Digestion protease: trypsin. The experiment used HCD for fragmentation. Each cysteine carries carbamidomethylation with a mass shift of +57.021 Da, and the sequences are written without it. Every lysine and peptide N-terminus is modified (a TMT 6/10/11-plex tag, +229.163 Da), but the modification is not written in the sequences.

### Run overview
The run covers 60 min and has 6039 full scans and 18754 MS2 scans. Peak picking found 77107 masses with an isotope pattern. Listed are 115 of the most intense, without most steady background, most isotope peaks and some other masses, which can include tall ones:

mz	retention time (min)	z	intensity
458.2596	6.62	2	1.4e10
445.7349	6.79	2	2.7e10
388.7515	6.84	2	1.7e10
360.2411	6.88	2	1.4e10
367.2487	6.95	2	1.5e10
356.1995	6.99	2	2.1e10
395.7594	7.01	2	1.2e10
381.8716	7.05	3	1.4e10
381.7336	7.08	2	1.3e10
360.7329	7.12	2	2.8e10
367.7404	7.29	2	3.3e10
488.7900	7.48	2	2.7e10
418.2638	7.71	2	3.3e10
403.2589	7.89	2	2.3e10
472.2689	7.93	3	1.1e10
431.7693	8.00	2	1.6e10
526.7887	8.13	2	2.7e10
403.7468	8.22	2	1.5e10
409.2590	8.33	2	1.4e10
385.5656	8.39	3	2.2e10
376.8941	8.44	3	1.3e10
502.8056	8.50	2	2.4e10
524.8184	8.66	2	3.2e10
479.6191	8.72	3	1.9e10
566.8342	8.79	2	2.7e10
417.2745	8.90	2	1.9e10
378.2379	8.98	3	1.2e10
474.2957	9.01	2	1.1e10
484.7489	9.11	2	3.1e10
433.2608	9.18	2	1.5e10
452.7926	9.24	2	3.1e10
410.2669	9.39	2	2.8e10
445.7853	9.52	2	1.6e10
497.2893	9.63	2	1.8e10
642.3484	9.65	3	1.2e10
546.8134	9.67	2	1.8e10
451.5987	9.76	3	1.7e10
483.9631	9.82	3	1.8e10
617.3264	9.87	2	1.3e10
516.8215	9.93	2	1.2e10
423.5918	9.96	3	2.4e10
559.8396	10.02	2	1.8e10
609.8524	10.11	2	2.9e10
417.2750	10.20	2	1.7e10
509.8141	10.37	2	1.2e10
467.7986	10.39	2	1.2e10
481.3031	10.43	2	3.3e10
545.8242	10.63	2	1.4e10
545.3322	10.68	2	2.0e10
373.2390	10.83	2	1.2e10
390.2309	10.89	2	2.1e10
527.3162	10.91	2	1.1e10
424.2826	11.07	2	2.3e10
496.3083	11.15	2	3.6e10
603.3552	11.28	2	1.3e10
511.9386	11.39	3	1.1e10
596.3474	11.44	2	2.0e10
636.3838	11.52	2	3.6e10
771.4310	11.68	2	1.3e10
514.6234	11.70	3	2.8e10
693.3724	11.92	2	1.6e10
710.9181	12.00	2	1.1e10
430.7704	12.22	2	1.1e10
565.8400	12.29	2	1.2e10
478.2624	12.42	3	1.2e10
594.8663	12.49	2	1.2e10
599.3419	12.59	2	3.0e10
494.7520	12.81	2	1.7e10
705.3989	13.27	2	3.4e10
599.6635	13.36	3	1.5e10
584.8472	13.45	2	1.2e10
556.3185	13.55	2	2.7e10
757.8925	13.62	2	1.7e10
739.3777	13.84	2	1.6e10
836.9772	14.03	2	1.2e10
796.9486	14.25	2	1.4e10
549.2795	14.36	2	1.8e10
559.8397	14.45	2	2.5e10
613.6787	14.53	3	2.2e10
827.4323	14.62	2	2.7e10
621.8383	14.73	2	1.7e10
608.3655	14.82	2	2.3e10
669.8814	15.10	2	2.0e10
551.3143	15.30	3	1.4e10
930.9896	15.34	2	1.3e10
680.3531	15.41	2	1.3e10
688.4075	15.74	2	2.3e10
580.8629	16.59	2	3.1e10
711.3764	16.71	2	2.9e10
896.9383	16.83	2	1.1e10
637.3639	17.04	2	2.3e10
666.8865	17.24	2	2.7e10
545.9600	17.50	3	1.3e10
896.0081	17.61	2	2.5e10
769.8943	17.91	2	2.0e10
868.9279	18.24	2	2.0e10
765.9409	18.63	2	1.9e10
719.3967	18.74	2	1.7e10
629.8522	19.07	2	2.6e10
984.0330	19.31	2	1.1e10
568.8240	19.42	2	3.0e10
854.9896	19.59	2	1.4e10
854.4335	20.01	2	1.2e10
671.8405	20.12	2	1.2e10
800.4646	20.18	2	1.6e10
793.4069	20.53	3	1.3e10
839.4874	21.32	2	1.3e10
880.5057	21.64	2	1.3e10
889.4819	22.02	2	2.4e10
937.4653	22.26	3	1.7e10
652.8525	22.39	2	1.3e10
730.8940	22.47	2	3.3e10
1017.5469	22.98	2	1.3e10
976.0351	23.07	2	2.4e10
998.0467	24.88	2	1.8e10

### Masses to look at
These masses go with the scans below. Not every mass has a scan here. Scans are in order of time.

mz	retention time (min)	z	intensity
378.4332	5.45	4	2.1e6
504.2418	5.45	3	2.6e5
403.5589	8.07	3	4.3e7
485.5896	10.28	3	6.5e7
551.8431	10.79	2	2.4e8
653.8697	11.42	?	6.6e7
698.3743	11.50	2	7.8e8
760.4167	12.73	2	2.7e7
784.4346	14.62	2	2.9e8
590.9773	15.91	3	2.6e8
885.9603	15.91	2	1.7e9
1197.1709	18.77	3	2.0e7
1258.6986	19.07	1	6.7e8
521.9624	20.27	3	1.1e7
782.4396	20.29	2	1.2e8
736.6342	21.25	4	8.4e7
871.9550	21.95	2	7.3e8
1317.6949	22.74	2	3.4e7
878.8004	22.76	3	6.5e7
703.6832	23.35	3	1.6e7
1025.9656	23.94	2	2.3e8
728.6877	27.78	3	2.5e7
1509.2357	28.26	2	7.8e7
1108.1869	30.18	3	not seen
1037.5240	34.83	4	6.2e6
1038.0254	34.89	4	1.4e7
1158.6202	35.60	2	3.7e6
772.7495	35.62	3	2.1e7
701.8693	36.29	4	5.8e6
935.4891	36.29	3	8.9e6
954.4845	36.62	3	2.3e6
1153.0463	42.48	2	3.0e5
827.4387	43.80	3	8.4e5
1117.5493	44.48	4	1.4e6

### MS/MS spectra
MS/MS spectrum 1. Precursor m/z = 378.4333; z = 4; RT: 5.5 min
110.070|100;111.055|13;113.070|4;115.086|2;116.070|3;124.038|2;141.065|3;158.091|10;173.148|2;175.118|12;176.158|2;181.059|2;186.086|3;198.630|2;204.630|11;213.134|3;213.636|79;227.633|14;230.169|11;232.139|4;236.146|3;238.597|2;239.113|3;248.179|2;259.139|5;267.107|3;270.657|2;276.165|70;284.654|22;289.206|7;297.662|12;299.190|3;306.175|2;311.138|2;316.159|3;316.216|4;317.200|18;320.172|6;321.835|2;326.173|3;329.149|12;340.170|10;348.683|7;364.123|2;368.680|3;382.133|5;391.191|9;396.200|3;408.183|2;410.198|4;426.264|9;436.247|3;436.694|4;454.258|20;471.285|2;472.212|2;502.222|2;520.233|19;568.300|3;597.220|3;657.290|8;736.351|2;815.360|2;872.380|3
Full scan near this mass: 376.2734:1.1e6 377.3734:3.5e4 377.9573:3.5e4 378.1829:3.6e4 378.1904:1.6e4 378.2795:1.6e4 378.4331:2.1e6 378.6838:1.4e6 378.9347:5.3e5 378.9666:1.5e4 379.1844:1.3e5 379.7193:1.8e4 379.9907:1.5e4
Peptide call: SHNAGGTHEDTR
ID confidence: 99%
Close rivals: -
Labelled peaks: 175.118 [y1]; 276.165 [y2]; 391.191 [y3]; 520.233 [y4]; 657.290 [y5]; 329.149 [y5++]; 815.360 [y7]; 408.183 [y7++]; 872.380 [y8]; 436.694 [y8++]; 472.212 [y9++]; 317.200 [b1]; 454.258 [b2]; 227.633 [b2++]; 568.300 [b3]; 284.654 [b3++]; 320.172 [b4++]; 348.683 [b5++]; 158.091 [y1-NH3]; 259.139 [y2-NH3]; 502.222 [y4-H2O]; 436.247 [b2-H2O]; 340.170 [b5-NH3++]; 736.351 [b6-NH3]; 368.680 [b6-NH3++]; 289.206 [a1]; 426.264 [a2]; 186.086 [int(NA)]; 239.113 [int(TH)]; 267.107 [int(HE)]; 364.123 [int(HED-H2O)]; 382.133 [int(HED)]; 110.070 [H immonium]; 230.169 [tag ion]

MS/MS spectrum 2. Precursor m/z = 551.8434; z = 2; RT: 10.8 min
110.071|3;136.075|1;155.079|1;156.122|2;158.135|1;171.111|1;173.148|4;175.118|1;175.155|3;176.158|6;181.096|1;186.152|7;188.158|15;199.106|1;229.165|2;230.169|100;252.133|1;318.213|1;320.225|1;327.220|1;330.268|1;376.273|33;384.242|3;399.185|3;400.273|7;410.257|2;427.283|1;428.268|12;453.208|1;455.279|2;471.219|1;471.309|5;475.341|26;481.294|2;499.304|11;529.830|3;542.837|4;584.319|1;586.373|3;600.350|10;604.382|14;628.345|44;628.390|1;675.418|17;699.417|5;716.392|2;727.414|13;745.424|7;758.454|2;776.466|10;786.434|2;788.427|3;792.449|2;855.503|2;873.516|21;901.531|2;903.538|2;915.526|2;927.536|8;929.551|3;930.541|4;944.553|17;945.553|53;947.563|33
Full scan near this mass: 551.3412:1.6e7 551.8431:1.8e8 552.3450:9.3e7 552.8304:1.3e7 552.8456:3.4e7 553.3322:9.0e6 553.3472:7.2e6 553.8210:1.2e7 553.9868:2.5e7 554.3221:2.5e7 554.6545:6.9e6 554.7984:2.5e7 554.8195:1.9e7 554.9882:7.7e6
Peptide call: unknown

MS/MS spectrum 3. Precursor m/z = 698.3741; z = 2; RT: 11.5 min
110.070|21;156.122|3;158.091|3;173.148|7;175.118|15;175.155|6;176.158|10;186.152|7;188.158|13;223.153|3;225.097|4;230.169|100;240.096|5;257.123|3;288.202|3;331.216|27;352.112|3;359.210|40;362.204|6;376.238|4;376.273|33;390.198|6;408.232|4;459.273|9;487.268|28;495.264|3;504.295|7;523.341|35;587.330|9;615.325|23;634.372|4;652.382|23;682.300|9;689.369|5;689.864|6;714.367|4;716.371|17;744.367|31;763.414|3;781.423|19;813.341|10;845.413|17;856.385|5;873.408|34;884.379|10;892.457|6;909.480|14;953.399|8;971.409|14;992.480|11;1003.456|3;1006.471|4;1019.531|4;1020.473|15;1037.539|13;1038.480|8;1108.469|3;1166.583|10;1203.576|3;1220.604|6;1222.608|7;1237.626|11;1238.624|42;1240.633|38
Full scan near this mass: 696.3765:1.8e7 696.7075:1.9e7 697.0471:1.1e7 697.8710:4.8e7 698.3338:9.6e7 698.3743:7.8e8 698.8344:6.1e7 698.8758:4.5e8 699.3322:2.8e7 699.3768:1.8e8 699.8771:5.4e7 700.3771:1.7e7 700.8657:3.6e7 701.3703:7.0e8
Peptide call: EQQEEFK
ID confidence: 99%
Close rivals: -
Labelled peaks: 376.273 [y1]; 523.341 [y2]; 652.382 [y3]; 781.423 [y4]; 909.480 [y5]; 1037.539 [y6]; 359.210 [b1]; 487.268 [b2]; 615.325 [b3]; 744.367 [b4]; 873.408 [b5]; 1020.473 [b6]; 634.372 [y3-H2O]; 763.414 [y4-H2O]; 892.457 [y5-NH3]; 1019.531 [y6-H2O]; 856.385 [b5-NH3]; 1003.456 [b6-NH3]; 331.216 [a1]; 459.273 [a2]; 587.330 [a3]; 716.371 [a4]; 845.413 [a5]; 992.480 [a6]; 689.369 [prec-H2O++]; 689.864 [prec-NH3++]; 257.123 [int(QQ)]; 230.169 [tag ion]

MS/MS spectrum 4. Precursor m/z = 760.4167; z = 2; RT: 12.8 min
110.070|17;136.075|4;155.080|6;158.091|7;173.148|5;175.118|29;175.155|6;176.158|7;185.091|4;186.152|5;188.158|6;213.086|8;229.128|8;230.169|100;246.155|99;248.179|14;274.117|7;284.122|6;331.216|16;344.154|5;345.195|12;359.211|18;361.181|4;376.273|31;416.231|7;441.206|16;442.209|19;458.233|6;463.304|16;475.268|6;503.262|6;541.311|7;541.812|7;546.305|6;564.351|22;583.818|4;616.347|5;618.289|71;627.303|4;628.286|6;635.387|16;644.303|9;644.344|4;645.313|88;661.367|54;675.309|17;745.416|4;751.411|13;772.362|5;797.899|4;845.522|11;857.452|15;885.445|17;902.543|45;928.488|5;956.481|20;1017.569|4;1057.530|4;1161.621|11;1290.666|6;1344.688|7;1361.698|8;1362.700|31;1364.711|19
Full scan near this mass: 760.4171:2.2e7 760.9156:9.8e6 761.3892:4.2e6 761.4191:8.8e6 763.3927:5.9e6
Peptide call: EGSDGPLATSK
ID confidence: 99%
Close rivals: -
Labelled peaks: 376.273 [y1]; 463.304 [y2]; 564.351 [y3]; 635.387 [y4]; 845.522 [y6]; 902.543 [y7]; 1017.569 [y8]; 1161.621 [y10]; 359.211 [b1]; 416.231 [b2]; 503.262 [b3]; 618.289 [b4]; 675.309 [b5]; 772.362 [b6]; 885.445 [b7]; 956.481 [b8]; 1057.530 [b9]; 331.216 [a1]; 475.268 [a3]; 857.452 [a7]; 928.488 [a8]; 751.411 [prec-H2O++]; 230.169 [tag ion]

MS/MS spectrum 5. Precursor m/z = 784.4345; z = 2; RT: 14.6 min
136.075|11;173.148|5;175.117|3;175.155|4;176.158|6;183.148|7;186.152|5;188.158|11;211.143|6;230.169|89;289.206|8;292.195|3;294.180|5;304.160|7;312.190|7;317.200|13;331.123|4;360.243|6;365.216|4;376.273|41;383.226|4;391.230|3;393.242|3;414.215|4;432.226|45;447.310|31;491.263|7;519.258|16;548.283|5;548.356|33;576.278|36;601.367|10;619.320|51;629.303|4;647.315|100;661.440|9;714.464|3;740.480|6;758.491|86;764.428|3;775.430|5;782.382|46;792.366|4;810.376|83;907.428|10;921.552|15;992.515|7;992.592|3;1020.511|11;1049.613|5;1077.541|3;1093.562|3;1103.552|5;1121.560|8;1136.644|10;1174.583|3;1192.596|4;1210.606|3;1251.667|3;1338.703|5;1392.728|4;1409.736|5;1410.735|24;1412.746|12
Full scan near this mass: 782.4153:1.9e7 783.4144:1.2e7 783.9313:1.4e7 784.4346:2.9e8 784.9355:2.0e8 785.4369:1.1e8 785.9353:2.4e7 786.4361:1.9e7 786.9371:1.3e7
Peptide call: SDSGAYPLTAK
ID confidence: 99%
Close rivals: -
Labelled peaks: 376.273 [y1]; 447.310 [y2]; 548.356 [y3]; 661.440 [y4]; 758.491 [y5]; 921.552 [y6]; 992.592 [y7]; 1049.613 [y8]; 1136.644 [y9]; 1251.667 [y10]; 317.200 [b1]; 432.226 [b2]; 519.258 [b3]; 576.278 [b4]; 647.315 [b5]; 810.376 [b6]; 907.428 [b7]; 1020.511 [b8]; 1121.560 [b9]; 1192.596 [b10]; 740.480 [y5-H2O]; 414.215 [b2-H2O]; 629.303 [b5-H2O]; 792.366 [b6-H2O]; 1103.552 [b9-H2O]; 1174.583 [b10-H2O]; 289.206 [a1]; 491.263 [a3]; 548.283 [a4]; 619.320 [a5]; 782.382 [a6]; 992.515 [a8]; 1093.562 [a9]; 775.430 [prec-H2O++]; 183.148 [int(PL-CO)]; 211.143 [int(PL)]; 294.180 [int(PLT-H2O)]; 312.190 [int(PLT)]; 331.123 [int(DSGA)]; 383.226 [int(PLTA)]; 136.075 [Y immonium]; 230.169 [tag ion]

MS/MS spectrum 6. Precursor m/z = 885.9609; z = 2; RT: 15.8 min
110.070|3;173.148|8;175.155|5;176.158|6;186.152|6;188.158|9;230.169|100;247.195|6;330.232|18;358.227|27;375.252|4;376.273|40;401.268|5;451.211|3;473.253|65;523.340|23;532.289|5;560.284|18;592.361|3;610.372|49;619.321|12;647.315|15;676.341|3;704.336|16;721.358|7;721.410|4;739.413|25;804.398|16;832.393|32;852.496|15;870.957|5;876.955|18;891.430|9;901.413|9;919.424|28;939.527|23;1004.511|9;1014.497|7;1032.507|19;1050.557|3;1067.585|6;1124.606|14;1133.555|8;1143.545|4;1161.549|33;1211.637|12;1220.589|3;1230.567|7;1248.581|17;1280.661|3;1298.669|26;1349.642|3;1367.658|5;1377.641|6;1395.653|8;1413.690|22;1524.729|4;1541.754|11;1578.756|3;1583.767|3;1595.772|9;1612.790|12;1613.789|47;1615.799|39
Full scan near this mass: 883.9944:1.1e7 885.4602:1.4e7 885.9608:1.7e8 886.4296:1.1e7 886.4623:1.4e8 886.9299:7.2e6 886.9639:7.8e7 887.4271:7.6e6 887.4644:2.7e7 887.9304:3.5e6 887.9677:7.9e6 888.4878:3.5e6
Peptide call: QDSSGQSLESFK
ID confidence: 99%
Close rivals: -
Labelled peaks: 376.273 [y1]; 523.340 [y2]; 610.372 [y3]; 739.413 [y4]; 852.496 [y5]; 939.527 [y6]; 1067.585 [y7]; 1124.606 [y8]; 1211.637 [y9]; 1298.669 [y10]; 1413.690 [y11]; 358.227 [b1]; 473.253 [b2]; 560.284 [b3]; 647.315 [b4]; 704.336 [b5]; 832.393 [b6]; 919.424 [b7]; 1032.507 [b8]; 1161.549 [b9]; 1248.581 [b10]; 1395.653 [b11]; 592.361 [y3-H2O]; 1050.557 [y7-NH3]; 1280.661 [y10-H2O]; 901.413 [b7-H2O]; 1014.497 [b8-H2O]; 1143.545 [b9-H2O]; 1230.567 [b10-H2O]; 1377.641 [b11-H2O]; 330.232 [a1]; 532.289 [a3]; 619.321 [a4]; 676.341 [a5]; 804.398 [a6]; 891.430 [a7]; 1004.511 [a8]; 1133.555 [a9]; 1220.589 [a10]; 1367.658 [a11]; 876.955 [prec-H2O++]; 230.169 [tag ion]

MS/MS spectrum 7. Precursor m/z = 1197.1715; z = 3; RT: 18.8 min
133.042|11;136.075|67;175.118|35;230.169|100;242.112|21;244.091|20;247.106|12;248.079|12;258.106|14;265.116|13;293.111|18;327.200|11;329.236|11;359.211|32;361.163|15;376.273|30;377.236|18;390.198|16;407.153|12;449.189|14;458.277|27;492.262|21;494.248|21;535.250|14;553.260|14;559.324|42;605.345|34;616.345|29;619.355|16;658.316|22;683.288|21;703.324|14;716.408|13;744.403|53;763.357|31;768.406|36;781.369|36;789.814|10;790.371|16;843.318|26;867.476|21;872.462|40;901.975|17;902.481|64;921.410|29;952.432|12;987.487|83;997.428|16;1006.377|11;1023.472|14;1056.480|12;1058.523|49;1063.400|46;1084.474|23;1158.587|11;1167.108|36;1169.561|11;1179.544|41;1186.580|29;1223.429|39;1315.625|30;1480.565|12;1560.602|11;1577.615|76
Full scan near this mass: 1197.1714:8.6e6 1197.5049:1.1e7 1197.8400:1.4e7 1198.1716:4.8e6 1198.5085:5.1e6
Peptide call: EVTGQQDAQEYENYQPGSLCGYCSFCNR
ID confidence: 99%
Close rivals: -
Labelled peaks: 175.118 [y1]; 449.189 [y3]; 683.288 [y5]; 843.318 [y6]; 1006.377 [y7]; 1063.400 [y8]; 1223.429 [y9]; 1480.565 [y12]; 1577.615 [y13]; 359.211 [b1]; 458.277 [b2]; 559.324 [b3]; 616.345 [b4]; 744.403 [b5]; 872.462 [b6]; 987.487 [b7]; 1058.523 [b8]; 1186.580 [b9]; 1315.625 [b10]; 1560.602 [y13-NH3]; 1169.561 [b9-NH3]; 716.408 [a5]; 1158.587 [a9]; 242.112 [int(PGS)]; 244.091 [int(QD)]; 258.106 [int(QE)]; 265.116 [int(EY-CO)]; 293.111 [int(EY)]; 407.153 [int(YEN)]; 133.042 [C(cam) immonium]; 136.075 [Y immonium]; 230.169 [tag ion]

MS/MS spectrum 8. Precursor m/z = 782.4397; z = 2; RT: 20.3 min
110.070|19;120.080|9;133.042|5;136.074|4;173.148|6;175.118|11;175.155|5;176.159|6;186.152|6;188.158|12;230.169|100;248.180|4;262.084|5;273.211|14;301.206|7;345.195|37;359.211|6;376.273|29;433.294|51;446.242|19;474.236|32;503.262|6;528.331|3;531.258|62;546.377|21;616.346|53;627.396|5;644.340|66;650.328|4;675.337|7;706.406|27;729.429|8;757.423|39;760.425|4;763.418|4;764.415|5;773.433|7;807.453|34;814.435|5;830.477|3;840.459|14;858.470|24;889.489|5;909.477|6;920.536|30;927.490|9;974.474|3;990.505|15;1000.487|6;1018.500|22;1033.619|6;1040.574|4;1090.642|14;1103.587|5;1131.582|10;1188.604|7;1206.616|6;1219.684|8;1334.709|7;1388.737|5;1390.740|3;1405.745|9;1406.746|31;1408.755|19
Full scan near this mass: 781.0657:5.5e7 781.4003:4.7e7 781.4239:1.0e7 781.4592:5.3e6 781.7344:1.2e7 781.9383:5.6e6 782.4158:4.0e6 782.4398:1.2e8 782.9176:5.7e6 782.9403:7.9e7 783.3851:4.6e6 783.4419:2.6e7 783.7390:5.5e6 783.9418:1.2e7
Peptide call: DEGILTCIGK
ID confidence: 99%
Close rivals: -
Labelled peaks: 376.273 [y1]; 433.294 [y2]; 546.377 [y3]; 706.406 [y4]; 807.453 [y5]; 920.536 [y6]; 1033.619 [y7]; 1090.642 [y8]; 1219.684 [y9]; 345.195 [b1]; 474.236 [b2]; 531.258 [b3]; 644.340 [b4]; 757.423 [b5]; 858.470 [b6]; 1018.500 [b7]; 1131.582 [b8]; 1188.604 [b9]; 840.459 [b6-H2O]; 1000.487 [b7-H2O]; 446.242 [a2]; 503.262 [a3]; 616.346 [a4]; 729.429 [a5]; 830.477 [a6]; 990.505 [a7]; 1103.587 [a8]; 773.433 [prec-H2O++]; 262.084 [int(TC)]; 133.042 [C(cam) immonium]; 230.169 [tag ion]

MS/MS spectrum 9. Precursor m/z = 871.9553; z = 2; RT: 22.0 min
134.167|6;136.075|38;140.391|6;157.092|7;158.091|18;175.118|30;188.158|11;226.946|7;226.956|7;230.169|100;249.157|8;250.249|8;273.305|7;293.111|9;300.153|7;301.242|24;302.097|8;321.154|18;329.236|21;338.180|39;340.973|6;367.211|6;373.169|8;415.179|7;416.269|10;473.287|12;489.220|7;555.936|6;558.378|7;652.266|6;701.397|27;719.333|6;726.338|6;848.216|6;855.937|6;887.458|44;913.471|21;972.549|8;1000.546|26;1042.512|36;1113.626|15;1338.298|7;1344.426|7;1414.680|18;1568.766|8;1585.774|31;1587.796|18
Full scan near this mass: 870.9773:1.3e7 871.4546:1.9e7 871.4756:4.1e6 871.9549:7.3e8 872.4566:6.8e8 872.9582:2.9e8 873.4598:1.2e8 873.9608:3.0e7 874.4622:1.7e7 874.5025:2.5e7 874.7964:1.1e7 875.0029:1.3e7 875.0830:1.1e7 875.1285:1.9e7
Peptide call: VSGLDEGLLYEYR
ID confidence: 99%
Close rivals: -
Labelled peaks: 175.118 [y1]; 338.180 [y2]; 913.471 [y7]; 1042.512 [y8]; 1414.680 [y12]; 329.236 [b1]; 416.269 [b2]; 473.287 [b3]; 701.397 [b5]; 887.458 [b7]; 1000.546 [b8]; 1113.626 [b9]; 158.091 [y1-NH3]; 321.154 [y2-NH3]; 726.338 [y5-NH3]; 301.242 [a1]; 972.549 [a8]; 293.111 [int(YE)]; 300.153 [int(EGL)]; 302.097 [int(DEG)]; 373.169 [int(SGLD)]; 415.179 [int(GLDE)]; 136.075 [Y immonium]; 230.169 [tag ion]

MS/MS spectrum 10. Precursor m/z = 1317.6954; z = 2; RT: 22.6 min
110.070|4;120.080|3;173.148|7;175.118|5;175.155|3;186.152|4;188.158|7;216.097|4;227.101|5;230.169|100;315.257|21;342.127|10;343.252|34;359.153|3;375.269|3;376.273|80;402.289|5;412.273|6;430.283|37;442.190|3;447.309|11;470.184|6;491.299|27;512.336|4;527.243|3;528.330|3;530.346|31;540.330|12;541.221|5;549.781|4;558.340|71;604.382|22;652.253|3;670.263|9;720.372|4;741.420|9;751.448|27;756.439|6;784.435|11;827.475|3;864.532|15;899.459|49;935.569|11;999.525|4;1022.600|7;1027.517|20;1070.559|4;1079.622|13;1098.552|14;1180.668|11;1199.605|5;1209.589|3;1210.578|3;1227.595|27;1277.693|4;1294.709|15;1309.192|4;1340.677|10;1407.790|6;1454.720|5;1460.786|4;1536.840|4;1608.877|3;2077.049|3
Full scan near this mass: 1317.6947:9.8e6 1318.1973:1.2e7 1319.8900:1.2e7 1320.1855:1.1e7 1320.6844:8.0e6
Peptide call: LSQPEDQAEINTGSALFIDK
ID confidence: 99%
Close rivals: -
Labelled peaks: 376.273 [y1]; 491.299 [y2]; 604.382 [y3]; 751.448 [y4]; 864.532 [y5]; 935.569 [y6]; 1022.600 [y7]; 1079.622 [y8]; 1180.668 [y9]; 1294.709 [y10]; 1407.790 [y11]; 1536.840 [y12]; 2077.049 [y17]; 343.252 [b1]; 430.283 [b2]; 558.340 [b3]; 784.435 [b5]; 899.459 [b6]; 1027.517 [b7]; 1098.552 [b8]; 1227.595 [b9]; 1340.677 [b10]; 1454.720 [b11]; 1277.693 [y10-NH3]; 412.273 [b2-H2O]; 540.330 [b3-H2O]; 1209.589 [b9-H2O]; 1210.578 [b9-NH3]; 315.257 [a1]; 402.289 [a2]; 530.346 [a3]; 756.439 [a5]; 999.525 [a7]; 1070.559 [a8]; 1199.605 [a9]; 1309.192 [prec-NH3++]; 216.097 [int(SQ)]; 227.101 [int(PE)]; 342.127 [int(PED)]; 442.190 [int(SQPE)]; 470.184 [int(QPED)]; 541.221 [int(PEDQA)]; 670.263 [int(PEDQAE)]; 120.080 [F immonium]; 230.169 [tag ion]

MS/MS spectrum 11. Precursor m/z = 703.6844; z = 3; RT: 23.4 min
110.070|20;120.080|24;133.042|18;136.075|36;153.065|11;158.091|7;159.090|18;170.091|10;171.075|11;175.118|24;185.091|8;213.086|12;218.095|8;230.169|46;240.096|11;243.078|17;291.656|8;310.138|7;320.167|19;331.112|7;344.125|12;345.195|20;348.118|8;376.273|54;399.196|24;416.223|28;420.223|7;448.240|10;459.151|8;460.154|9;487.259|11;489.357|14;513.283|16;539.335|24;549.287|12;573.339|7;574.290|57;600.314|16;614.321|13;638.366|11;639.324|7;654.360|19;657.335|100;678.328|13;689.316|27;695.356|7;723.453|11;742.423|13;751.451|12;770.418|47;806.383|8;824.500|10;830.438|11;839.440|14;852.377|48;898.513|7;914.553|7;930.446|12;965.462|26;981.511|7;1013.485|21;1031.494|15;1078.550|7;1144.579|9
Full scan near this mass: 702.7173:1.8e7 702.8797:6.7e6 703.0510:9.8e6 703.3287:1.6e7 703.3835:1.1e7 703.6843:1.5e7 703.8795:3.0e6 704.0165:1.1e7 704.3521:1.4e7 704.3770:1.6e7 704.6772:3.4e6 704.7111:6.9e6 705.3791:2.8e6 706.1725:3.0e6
Peptide call: DPASGICTLLYDSAPSGR
ID confidence: 99%
Close rivals: -
Labelled peaks: 175.118 [y1]; 416.223 [y4]; 487.259 [y5]; 574.290 [y6]; 689.316 [y7]; 852.377 [y8]; 965.462 [y9]; 1078.550 [y10]; 345.195 [b1]; 513.283 [b3]; 600.314 [b4]; 657.335 [b5]; 770.418 [b6]; 930.446 [b7]; 1031.494 [b8]; 1144.579 [b9]; 158.091 [y1-NH3]; 399.196 [y4-NH3]; 639.324 [b5-H2O]; 1013.485 [b8-H2O]; 742.423 [a6]; 185.091 [int(PS)]; 133.042 [C(cam) immonium]; 136.075 [Y immonium]; 230.169 [tag ion]

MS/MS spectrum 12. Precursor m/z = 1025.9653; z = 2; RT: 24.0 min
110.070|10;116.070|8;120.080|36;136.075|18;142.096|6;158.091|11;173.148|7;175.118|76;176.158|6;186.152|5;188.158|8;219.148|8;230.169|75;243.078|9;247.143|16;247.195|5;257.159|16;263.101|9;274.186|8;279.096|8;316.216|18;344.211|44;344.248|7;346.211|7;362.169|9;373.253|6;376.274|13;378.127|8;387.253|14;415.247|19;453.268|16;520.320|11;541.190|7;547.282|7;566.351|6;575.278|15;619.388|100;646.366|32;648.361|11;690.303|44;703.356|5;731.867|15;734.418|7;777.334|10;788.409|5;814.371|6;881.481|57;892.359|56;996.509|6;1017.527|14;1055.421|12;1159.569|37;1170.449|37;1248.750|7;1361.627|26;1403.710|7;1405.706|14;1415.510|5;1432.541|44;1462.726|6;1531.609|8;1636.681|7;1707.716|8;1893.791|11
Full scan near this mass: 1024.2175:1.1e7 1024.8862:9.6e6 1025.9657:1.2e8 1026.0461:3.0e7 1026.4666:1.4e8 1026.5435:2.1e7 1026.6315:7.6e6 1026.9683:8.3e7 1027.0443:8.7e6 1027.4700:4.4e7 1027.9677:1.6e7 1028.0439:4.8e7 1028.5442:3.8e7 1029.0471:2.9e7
Peptide call: NACDSDYDFDVFVVR
ID confidence: 99%
Close rivals: -
Labelled peaks: 175.118 [y1]; 274.186 [y2]; 373.253 [y3]; 520.320 [y4]; 619.388 [y5]; 734.418 [y6]; 881.481 [y7]; 996.509 [y8]; 1159.569 [y9]; 1361.627 [y11]; 1636.681 [y13]; 1707.716 [y14]; 344.211 [b1]; 415.247 [b2]; 575.278 [b3]; 690.303 [b4]; 777.334 [b5]; 892.359 [b6]; 1055.421 [b7]; 1170.449 [b8]; 1432.541 [b10]; 1531.609 [b11]; 158.091 [y1-NH3]; 257.159 [y2-NH3]; 1415.510 [b10-NH3]; 316.216 [a1]; 387.253 [a2]; 547.282 [a3]; 219.148 [int(VF-CO)]; 247.143 [int(VF)]; 263.101 [int(DF)]; 279.096 [int(DY)]; 346.211 [int(VFV)]; 362.169 [int(FDV)]; 378.127 [int(DFD)]; 541.190 [int(DYDF)]; 120.080 [F immonium]; 136.075 [Y immonium]; 230.169 [tag ion]

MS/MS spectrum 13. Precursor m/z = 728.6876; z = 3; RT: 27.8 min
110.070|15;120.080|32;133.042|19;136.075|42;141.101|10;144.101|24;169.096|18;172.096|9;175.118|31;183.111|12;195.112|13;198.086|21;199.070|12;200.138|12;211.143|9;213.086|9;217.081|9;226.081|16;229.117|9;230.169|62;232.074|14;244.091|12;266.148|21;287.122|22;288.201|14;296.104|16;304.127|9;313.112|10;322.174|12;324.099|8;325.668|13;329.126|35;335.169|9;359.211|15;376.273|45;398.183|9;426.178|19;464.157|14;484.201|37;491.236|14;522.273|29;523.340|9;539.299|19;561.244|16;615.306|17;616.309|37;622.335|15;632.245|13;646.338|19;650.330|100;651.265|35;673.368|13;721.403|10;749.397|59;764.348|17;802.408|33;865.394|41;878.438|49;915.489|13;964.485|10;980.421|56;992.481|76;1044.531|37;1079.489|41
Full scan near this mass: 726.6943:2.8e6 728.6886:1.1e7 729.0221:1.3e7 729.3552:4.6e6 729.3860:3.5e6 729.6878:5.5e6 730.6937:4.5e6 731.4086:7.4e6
Peptide call: EYQVENIVDTLCANMR
ID confidence: 99%
Close rivals: -
Labelled peaks: 175.118 [y1]; 491.236 [y4]; 651.265 [y5]; 764.348 [y6]; 865.394 [y7]; 980.421 [y8]; 1079.489 [y9]; 359.211 [b1]; 522.273 [b2]; 650.330 [b3]; 749.397 [b4]; 878.438 [b5]; 992.481 [b6]; 622.335 [a3]; 721.403 [a4]; 964.485 [a6]; 199.070 [int(DT-H2O)]; 217.081 [int(DT)]; 226.081 [int(EN-H2O)]; 229.117 [int(VE)]; 232.074 [int(CA)]; 244.091 [int(EN)]; 133.042 [C(cam) immonium]; 136.075 [Y immonium]; 230.169 [tag ion]

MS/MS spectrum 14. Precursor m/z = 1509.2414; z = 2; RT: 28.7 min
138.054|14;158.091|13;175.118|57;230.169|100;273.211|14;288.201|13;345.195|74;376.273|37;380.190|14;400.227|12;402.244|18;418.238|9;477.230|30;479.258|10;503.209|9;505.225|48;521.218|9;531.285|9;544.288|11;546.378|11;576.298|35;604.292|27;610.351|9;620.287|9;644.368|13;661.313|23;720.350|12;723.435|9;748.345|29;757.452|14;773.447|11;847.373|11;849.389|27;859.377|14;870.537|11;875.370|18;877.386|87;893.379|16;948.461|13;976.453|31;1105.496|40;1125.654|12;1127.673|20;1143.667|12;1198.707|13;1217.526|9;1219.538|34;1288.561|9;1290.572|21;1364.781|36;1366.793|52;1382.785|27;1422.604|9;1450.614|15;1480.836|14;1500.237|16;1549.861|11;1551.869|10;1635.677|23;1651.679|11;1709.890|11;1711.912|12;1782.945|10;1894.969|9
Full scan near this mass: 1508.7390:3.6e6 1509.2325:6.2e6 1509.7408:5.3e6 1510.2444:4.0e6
Peptide call: DCVGSEVENACANP[Oxidation]AAGTVILLENLR
ID confidence: 40%
Close rivals: other (60%)
Labelled peaks: 175.118 [y1]; 288.201 [y2]; 402.244 [y3]; 531.285 [y4]; 644.368 [y5]; 757.452 [y6]; 870.537 [y7]; 1127.673 [y10]; 1198.707 [y11]; 1382.785 [y13]; 345.195 [b1]; 505.225 [b2]; 604.292 [b3]; 661.313 [b4]; 748.345 [b5]; 877.386 [b6]; 976.453 [b7]; 1105.496 [b8]; 1219.538 [b9]; 1290.572 [b10]; 1450.614 [b11]; 1635.677 [b13]; 158.091 [y1-NH3]; 1364.781 [y13-H2O]; 1549.861 [y15-H2O]; 1709.890 [y16-H2O]; 1894.969 [y18-H2O]; 859.377 [b6-H2O]; 477.230 [a2]; 576.298 [a3]; 720.350 [a5]; 849.389 [a6]; 948.461 [a7]; 1422.604 [a11]; 1500.237 [prec-H2O++]; 230.169 [tag ion]

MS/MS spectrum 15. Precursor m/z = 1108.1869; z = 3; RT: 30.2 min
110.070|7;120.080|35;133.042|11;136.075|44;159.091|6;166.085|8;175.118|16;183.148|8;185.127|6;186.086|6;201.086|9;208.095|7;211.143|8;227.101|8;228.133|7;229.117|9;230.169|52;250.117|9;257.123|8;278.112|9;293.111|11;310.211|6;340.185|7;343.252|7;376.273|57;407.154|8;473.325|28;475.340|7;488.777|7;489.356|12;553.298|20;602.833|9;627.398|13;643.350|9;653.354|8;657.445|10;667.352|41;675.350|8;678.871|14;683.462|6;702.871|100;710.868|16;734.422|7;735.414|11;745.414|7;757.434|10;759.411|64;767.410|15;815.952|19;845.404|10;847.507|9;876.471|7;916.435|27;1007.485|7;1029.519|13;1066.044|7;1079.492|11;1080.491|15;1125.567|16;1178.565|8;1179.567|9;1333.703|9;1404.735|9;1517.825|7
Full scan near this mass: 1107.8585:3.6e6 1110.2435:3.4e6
Peptide call: MKEEEVEALMAGQEDSNGCINYEAF
ID confidence: 75%
Close rivals: other (25%)
Labelled peaks: 166.085 [y1]; 847.507 [b3]; 488.777 [b4++]; 553.298 [b5++]; 602.833 [b6++]; 1333.703 [b7]; 667.352 [b7++]; 1404.735 [b8]; 702.871 [b8++]; 1517.825 [b9]; 759.411 [b9++]; 257.123 [int(AGQ)]; 407.154 [int(NYE)]; 120.080 [F immonium]; 133.042 [C(cam) immonium]; 136.075 [Y immonium]; 230.169 [tag ion]

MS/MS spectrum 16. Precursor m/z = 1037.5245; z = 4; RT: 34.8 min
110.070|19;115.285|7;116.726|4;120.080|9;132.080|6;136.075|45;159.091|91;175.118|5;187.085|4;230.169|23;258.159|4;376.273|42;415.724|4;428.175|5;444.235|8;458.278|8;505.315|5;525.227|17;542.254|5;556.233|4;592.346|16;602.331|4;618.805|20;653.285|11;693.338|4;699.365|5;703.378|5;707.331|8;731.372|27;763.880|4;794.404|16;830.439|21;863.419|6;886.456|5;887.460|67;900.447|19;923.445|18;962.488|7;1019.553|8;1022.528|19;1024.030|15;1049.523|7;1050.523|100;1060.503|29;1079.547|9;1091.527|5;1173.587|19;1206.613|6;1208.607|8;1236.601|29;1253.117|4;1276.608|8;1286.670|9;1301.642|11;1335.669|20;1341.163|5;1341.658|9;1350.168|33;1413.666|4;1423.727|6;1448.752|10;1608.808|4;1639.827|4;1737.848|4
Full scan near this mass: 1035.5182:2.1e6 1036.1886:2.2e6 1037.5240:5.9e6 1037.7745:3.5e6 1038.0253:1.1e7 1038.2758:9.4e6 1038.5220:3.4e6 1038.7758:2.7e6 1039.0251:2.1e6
Peptide call: LDGSEVGYWVLPPSQDQPLVEANHLLHESDTDK
ID confidence: 99%
Close rivals: -
Labelled peaks: 376.273 [y1]; 592.346 [y3]; 794.404 [y5]; 923.445 [y6]; 1060.503 [y7]; 1173.587 [y8]; 1286.670 [y9]; 1423.727 [y10]; 1608.808 [y12]; 1737.848 [y13]; 1024.030 [y16++]; 1253.117 [y20++]; 1301.642 [y21++]; 1350.168 [y22++]; 900.447 [y22+++]; 458.278 [b2]; 602.331 [b4]; 731.372 [b5]; 830.439 [b6]; 887.460 [b7]; 1050.523 [b8]; 1236.601 [b9]; 1335.669 [b10]; 1448.752 [b11]; 1079.547 [y17-NH3++]; 1341.163 [y22-H2O++]; 1341.658 [y22-NH3++]; 703.378 [a5]; 1022.528 [a8]; 1208.607 [a9]; 428.175 [int(PSQD)]; 525.227 [int(PPSQD)]; 556.233 [int(PSQDQ)]; 653.285 [int(PPSQDQ)]; 110.070 [H immonium]; 136.075 [Y immonium]; 159.091 [W immonium]; 230.169 [tag ion]

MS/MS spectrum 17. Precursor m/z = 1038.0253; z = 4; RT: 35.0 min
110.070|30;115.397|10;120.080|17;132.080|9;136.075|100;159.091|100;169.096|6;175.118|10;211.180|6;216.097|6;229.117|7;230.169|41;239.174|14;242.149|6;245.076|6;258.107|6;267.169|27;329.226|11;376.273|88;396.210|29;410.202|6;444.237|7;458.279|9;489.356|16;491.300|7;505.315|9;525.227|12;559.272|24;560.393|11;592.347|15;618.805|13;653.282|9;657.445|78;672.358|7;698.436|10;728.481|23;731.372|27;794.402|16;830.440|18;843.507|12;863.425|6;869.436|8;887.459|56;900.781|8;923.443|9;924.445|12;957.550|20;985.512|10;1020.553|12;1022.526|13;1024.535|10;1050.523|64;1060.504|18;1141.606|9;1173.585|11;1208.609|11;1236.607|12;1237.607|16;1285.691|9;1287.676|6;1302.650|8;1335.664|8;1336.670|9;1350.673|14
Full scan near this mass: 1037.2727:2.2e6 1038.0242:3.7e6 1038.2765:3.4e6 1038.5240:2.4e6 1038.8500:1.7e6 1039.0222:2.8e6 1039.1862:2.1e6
Peptide call: LDGSEVGYWVLPPSQDQPLVEANHLLHESDTDK via the M+2 peak
ID confidence: 85%
Close rivals: other (15%)
Labelled peaks: 376.273 [y1]; 491.300 [y2]; 592.347 [y3]; 794.402 [y5]; 923.443 [y6]; 1060.504 [y7]; 1173.585 [y8]; 869.436 [y13++]; 458.279 [b2]; 731.372 [b5]; 830.440 [b6]; 887.459 [b7]; 1050.523 [b8]; 1236.607 [b9]; 1335.664 [b10]; 1022.526 [a8]; 1208.609 [a9]; 216.097 [int(SQ)]; 229.117 [int(EV)]; 410.202 [int(PPSQ)]; 525.227 [int(PPSQD)]; 653.282 [int(PPSQDQ)]; 110.070 [H immonium]; 136.075 [Y immonium]; 159.091 [W immonium]; 230.169 [tag ion]; 924.445 [y6 M+1]; 1237.607 [b9 M+1]; 1336.670 [b10 M+1]

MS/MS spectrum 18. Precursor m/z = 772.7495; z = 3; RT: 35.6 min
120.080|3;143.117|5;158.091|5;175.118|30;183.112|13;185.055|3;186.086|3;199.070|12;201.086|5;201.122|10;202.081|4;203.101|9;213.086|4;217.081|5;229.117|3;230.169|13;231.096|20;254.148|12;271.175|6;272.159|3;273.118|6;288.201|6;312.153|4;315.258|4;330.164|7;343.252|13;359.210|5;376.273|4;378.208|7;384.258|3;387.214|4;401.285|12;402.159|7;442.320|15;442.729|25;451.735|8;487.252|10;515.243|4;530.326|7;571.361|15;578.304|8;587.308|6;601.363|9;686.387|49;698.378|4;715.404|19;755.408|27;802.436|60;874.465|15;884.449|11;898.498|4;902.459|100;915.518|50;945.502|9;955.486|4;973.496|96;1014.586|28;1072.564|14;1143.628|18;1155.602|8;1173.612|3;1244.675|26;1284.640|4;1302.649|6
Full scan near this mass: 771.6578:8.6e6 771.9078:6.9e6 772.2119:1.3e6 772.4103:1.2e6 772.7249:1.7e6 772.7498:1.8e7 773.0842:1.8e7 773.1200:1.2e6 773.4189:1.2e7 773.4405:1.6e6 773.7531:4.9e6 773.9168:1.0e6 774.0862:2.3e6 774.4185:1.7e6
Peptide call: IVEDSEAVTEVLSNAELLR
ID confidence: 99%
Close rivals: -
Labelled peaks: 175.118 [y1]; 288.201 [y2]; 401.285 [y3]; 530.326 [y4]; 601.363 [y5]; 715.404 [y6]; 802.436 [y7]; 915.518 [y8]; 1014.586 [y9]; 1143.628 [y10]; 1244.675 [y11]; 343.252 [b1]; 442.320 [b2]; 571.361 [b3]; 686.387 [b4]; 902.459 [b6]; 973.496 [b7]; 1072.564 [b8]; 1173.612 [b9]; 1302.649 [b10]; 158.091 [y1-NH3]; 271.175 [y2-NH3]; 384.258 [y3-NH3]; 698.378 [y6-NH3]; 898.498 [y8-NH3]; 755.408 [b5-H2O]; 884.449 [b6-H2O]; 955.486 [b7-H2O]; 1155.602 [b9-H2O]; 1284.640 [b10-H2O]; 315.258 [a1]; 874.465 [a6]; 945.502 [a7]; 183.112 [int(VT-H2O)]; 186.086 [int(NA)]; 199.070 [int(SE-H2O)]; 201.086 [int(EA)]; 201.122 [int(VT)]; 202.081 [int(SN)]; 203.101 [int(TE-CO)]; 213.086 [int(TE-H2O)]; 217.081 [int(SE)]; 229.117 [int(VE)]; 231.096 [int(TE)]; 254.148 [int(AVT-H2O)]; 272.159 [int(AVT)]; 273.118 [int(SNA)]; 312.153 [int(VTE-H2O)]; 330.164 [int(VTE)]; 402.159 [int(SNAE)]; 230.169 [tag ion]

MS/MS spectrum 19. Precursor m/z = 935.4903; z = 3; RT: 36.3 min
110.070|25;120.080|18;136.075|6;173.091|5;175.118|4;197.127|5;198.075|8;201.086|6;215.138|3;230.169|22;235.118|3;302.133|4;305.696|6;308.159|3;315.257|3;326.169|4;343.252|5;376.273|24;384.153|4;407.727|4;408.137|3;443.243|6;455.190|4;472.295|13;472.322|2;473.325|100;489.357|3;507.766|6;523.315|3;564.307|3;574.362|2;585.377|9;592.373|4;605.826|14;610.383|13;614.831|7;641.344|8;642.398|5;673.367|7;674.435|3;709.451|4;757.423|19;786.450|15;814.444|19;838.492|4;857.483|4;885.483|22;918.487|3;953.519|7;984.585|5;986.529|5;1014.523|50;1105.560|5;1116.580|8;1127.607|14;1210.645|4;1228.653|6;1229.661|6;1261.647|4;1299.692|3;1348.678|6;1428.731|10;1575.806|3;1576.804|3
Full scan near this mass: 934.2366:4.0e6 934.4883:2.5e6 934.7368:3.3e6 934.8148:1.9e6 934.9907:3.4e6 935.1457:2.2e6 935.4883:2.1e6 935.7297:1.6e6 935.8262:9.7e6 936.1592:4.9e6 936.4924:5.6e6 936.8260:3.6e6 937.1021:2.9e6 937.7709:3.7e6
Peptide call: IEIGDGAELTAEFLYDEVHPK
ID confidence: 99%
Close rivals: -
Labelled peaks: 376.273 [y1]; 473.325 [y2]; 610.383 [y3]; 305.696 [y3++]; 709.451 [y4]; 838.492 [y5]; 953.519 [y6]; 1116.580 [y7]; 1229.661 [y8]; 1576.804 [y11]; 343.252 [b1]; 472.295 [b2]; 585.377 [b3]; 642.398 [b4]; 757.423 [b5]; 814.444 [b6]; 885.483 [b7]; 1014.523 [b8]; 1127.607 [b9]; 1228.653 [b10]; 1299.692 [b11]; 1428.731 [b12]; 1575.806 [b13]; 592.373 [y3-H2O]; 1210.645 [b10-H2O]; 315.257 [a1]; 786.450 [a6]; 857.483 [a7]; 986.529 [a8]; 173.091 [int(TA)]; 197.127 [int(LT-H2O)]; 201.086 [int(AE)]; 215.138 [int(LT)]; 235.118 [int(HP)]; 302.133 [int(TAE)]; 408.137 [int(YDE)]; 110.070 [H immonium]; 120.080 [F immonium]; 136.075 [Y immonium]; 230.169 [tag ion]

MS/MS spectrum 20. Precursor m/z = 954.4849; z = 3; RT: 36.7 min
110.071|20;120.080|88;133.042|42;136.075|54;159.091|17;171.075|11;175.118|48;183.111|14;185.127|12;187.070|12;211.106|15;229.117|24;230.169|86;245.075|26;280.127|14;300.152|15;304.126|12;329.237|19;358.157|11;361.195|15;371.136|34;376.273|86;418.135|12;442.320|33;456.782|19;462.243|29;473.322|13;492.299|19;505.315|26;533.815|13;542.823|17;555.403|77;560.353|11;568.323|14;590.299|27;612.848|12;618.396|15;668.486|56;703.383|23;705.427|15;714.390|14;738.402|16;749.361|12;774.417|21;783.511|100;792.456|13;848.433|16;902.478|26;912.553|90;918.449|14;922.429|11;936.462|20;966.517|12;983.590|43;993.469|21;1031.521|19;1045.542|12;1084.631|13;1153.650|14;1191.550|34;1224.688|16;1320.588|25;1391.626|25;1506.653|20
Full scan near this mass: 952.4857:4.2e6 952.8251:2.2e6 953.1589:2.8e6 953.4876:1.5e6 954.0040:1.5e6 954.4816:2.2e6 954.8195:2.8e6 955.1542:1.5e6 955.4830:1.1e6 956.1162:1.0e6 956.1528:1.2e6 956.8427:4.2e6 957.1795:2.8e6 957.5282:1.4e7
Peptide call: VLILDEATSALDAECEQALQTWR
ID confidence: 99%
Close rivals: -
Labelled peaks: 175.118 [y1]; 361.195 [y2]; 462.243 [y3]; 590.299 [y4]; 703.383 [y5]; 774.417 [y6]; 902.478 [y7]; 1031.521 [y8]; 1191.550 [y9]; 1320.588 [y10]; 1391.626 [y11]; 1506.653 [y12]; 329.237 [b1]; 442.320 [b2]; 555.403 [b3]; 668.486 [b4]; 783.511 [b5]; 912.553 [b6]; 983.590 [b7]; 1084.631 [b8]; 1153.650 [b9-H2O]; 1224.688 [b10-H2O]; 185.127 [int(AL)]; 187.070 [int(DA)]; 229.117 [int(LD)]; 245.075 [int(DE)]; 300.152 [int(ALD)]; 358.157 [int(LDE)]; 418.135 [int(CEQ)]; 133.042 [C(cam) immonium]; 159.091 [W immonium]; 230.169 [tag ion]

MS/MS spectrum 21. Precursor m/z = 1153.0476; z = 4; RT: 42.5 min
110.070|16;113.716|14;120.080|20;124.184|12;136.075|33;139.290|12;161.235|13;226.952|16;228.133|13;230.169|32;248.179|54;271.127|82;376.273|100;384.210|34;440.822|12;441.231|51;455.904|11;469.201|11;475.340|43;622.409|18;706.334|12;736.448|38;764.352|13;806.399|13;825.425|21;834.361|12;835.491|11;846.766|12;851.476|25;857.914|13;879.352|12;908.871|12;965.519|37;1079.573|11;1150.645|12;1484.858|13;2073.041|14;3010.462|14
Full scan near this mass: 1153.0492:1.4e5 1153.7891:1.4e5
Peptide call: no confident match

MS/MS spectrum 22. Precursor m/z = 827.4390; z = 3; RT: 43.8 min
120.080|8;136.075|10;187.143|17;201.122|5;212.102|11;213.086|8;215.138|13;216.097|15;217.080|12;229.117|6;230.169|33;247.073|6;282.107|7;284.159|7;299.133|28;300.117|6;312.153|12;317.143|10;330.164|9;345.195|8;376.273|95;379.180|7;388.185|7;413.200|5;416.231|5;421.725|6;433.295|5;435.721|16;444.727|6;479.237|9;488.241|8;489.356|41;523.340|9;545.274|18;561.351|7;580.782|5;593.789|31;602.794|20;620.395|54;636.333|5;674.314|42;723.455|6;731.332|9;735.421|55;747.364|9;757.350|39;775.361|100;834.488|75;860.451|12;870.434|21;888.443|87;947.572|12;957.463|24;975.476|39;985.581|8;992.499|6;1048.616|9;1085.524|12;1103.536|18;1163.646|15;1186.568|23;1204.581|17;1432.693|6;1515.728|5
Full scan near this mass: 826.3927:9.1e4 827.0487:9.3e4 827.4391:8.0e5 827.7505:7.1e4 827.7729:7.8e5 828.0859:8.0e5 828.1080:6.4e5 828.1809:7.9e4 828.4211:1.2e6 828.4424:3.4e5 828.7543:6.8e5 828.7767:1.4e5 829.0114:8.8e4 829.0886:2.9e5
Peptide call: DAEETISQTIDTIVDMIK
ID confidence: 99%
Close rivals: -
Labelled peaks: 376.273 [y1]; 489.356 [y2]; 620.395 [y3]; 735.421 [y4]; 834.488 [y5]; 947.572 [y6]; 1048.616 [y7]; 1163.646 [y8]; 345.195 [b1]; 416.231 [b2]; 545.274 [b3]; 674.314 [b4]; 775.361 [b5]; 888.443 [b6]; 975.476 [b7]; 1103.536 [b8]; 1204.581 [b9]; 1432.693 [b11]; 757.350 [b5-H2O]; 870.434 [b6-H2O]; 957.463 [b7-H2O]; 1085.524 [b8-H2O]; 1186.568 [b9-H2O]; 1515.728 [b12-H2O]; 747.364 [a5]; 860.451 [a6]; 187.143 [int(TI-CO)]; 201.122 [int(IS)]; 215.138 [int(TI)]; 216.097 [int(SQ)]; 217.080 [int(DT)]; 229.117 [int(ID)]; 247.073 [int(DM)]; 299.133 [int(SQT-H2O)]; 312.153 [int(TID-H2O)]; 317.143 [int(SQT)]; 330.164 [int(TID)]; 230.169 [tag ion]

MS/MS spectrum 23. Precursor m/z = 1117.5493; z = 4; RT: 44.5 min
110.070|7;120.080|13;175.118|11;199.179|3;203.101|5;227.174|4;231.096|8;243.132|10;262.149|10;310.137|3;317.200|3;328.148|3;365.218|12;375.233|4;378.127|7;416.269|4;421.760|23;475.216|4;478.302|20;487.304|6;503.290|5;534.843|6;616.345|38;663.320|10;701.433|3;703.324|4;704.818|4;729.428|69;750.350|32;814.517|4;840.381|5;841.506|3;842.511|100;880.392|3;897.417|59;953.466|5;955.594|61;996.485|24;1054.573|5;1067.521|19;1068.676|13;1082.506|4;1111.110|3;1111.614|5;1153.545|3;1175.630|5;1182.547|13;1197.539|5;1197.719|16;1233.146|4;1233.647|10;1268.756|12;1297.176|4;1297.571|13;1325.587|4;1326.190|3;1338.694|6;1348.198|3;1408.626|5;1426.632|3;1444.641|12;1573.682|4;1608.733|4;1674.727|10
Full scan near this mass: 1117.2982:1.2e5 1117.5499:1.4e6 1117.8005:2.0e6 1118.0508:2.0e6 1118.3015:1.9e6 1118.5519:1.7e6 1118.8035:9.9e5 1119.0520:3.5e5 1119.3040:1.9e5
Peptide call: SVAELLIIEAPTEFVEHLEDQTVTEFDDAVFSCQLSR
ID confidence: 99%
Close rivals: -
Labelled peaks: 175.118 [y1]; 262.149 [y2]; 375.233 [y3]; 503.290 [y4]; 663.320 [y5]; 750.350 [y6]; 897.417 [y7]; 996.485 [y8]; 1067.521 [y9]; 1182.547 [y10]; 1297.571 [y11]; 1444.641 [y12]; 1573.682 [y13]; 1674.727 [y14]; 317.200 [b1]; 416.269 [b2]; 487.304 [b3]; 616.345 [b4]; 729.428 [b5]; 842.511 [b6]; 955.594 [b7]; 1068.676 [b8]; 1197.719 [b9]; 1268.756 [b10]; 1054.573 [b17++]; 1111.110 [b18++]; 1175.630 [b19++]; 1233.146 [b20++]; 1297.176 [b21++]; 880.392 [y7-NH3]; 1426.632 [y12-H2O]; 1338.694 [b22-H2O++]; 701.433 [a5]; 814.517 [a6]; 199.179 [int(LL-CO)]; 203.101 [int(TE-CO)]; 227.174 [int(LL)]; 231.096 [int(TE)]; 243.132 [int(EL)]; 310.137 [int(PTE-H2O)]; 328.148 [int(PTE)]; 378.127 [int(FDD)]; 475.216 [int(PTEF)]; 703.324 [int(PTEFVE)]; 110.070 [H immonium]; 120.080 [F immonium]; 1111.614 [b18++ M+1]; 1233.647 [b20++ M+1]

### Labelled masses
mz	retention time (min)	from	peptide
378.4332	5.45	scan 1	SHNAGGTHEDTR
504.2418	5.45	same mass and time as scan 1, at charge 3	SHNAGGTHEDTR
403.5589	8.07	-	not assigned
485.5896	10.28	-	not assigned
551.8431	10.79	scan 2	not assigned
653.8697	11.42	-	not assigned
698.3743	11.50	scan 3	EQQEEFK
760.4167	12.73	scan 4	EGSDGPLATSK
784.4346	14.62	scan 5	SDSGAYPLTAK
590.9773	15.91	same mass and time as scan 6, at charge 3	QDSSGQSLESFK
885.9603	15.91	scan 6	QDSSGQSLESFK
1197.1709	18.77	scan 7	EVTGQQDAQEYENYQPGSLCGYCSFCNR
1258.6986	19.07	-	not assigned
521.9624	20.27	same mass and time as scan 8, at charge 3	DEGILTCIGK
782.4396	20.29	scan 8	DEGILTCIGK
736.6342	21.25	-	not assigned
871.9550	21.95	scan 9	VSGLDEGLLYEYR
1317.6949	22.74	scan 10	LSQPEDQAEINTGSALFIDK
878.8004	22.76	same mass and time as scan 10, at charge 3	LSQPEDQAEINTGSALFIDK
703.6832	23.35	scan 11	DPASGICTLLYDSAPSGR
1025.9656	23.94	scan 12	NACDSDYDFDVFVVR
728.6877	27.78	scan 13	EYQVENIVDTLCANMR
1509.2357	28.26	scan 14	DCVGSEVENACANP[Oxidation]AAGTVILLENLR (only a guess)
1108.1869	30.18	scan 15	MKEEEVEALMAGQEDSNGCINYEAF (uncertain)
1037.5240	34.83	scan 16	LDGSEVGYWVLPPSQDQPLVEANHLLHESDTDK
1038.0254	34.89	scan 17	LDGSEVGYWVLPPSQDQPLVEANHLLHESDTDK via the M+2 peak
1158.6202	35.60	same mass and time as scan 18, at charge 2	IVEDSEAVTEVLSNAELLR
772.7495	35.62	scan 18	IVEDSEAVTEVLSNAELLR
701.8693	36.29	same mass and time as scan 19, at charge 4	IEIGDGAELTAEFLYDEVHPK
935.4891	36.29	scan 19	IEIGDGAELTAEFLYDEVHPK
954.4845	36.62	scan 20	VLILDEATSALDAECEQALQTWR
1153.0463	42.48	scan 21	not assigned
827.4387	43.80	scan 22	DAEETISQTIDTIVDMIK
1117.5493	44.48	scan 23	SVAELLIIEAPTEFVEHLEDQTVTEFDDAVFSCQLSR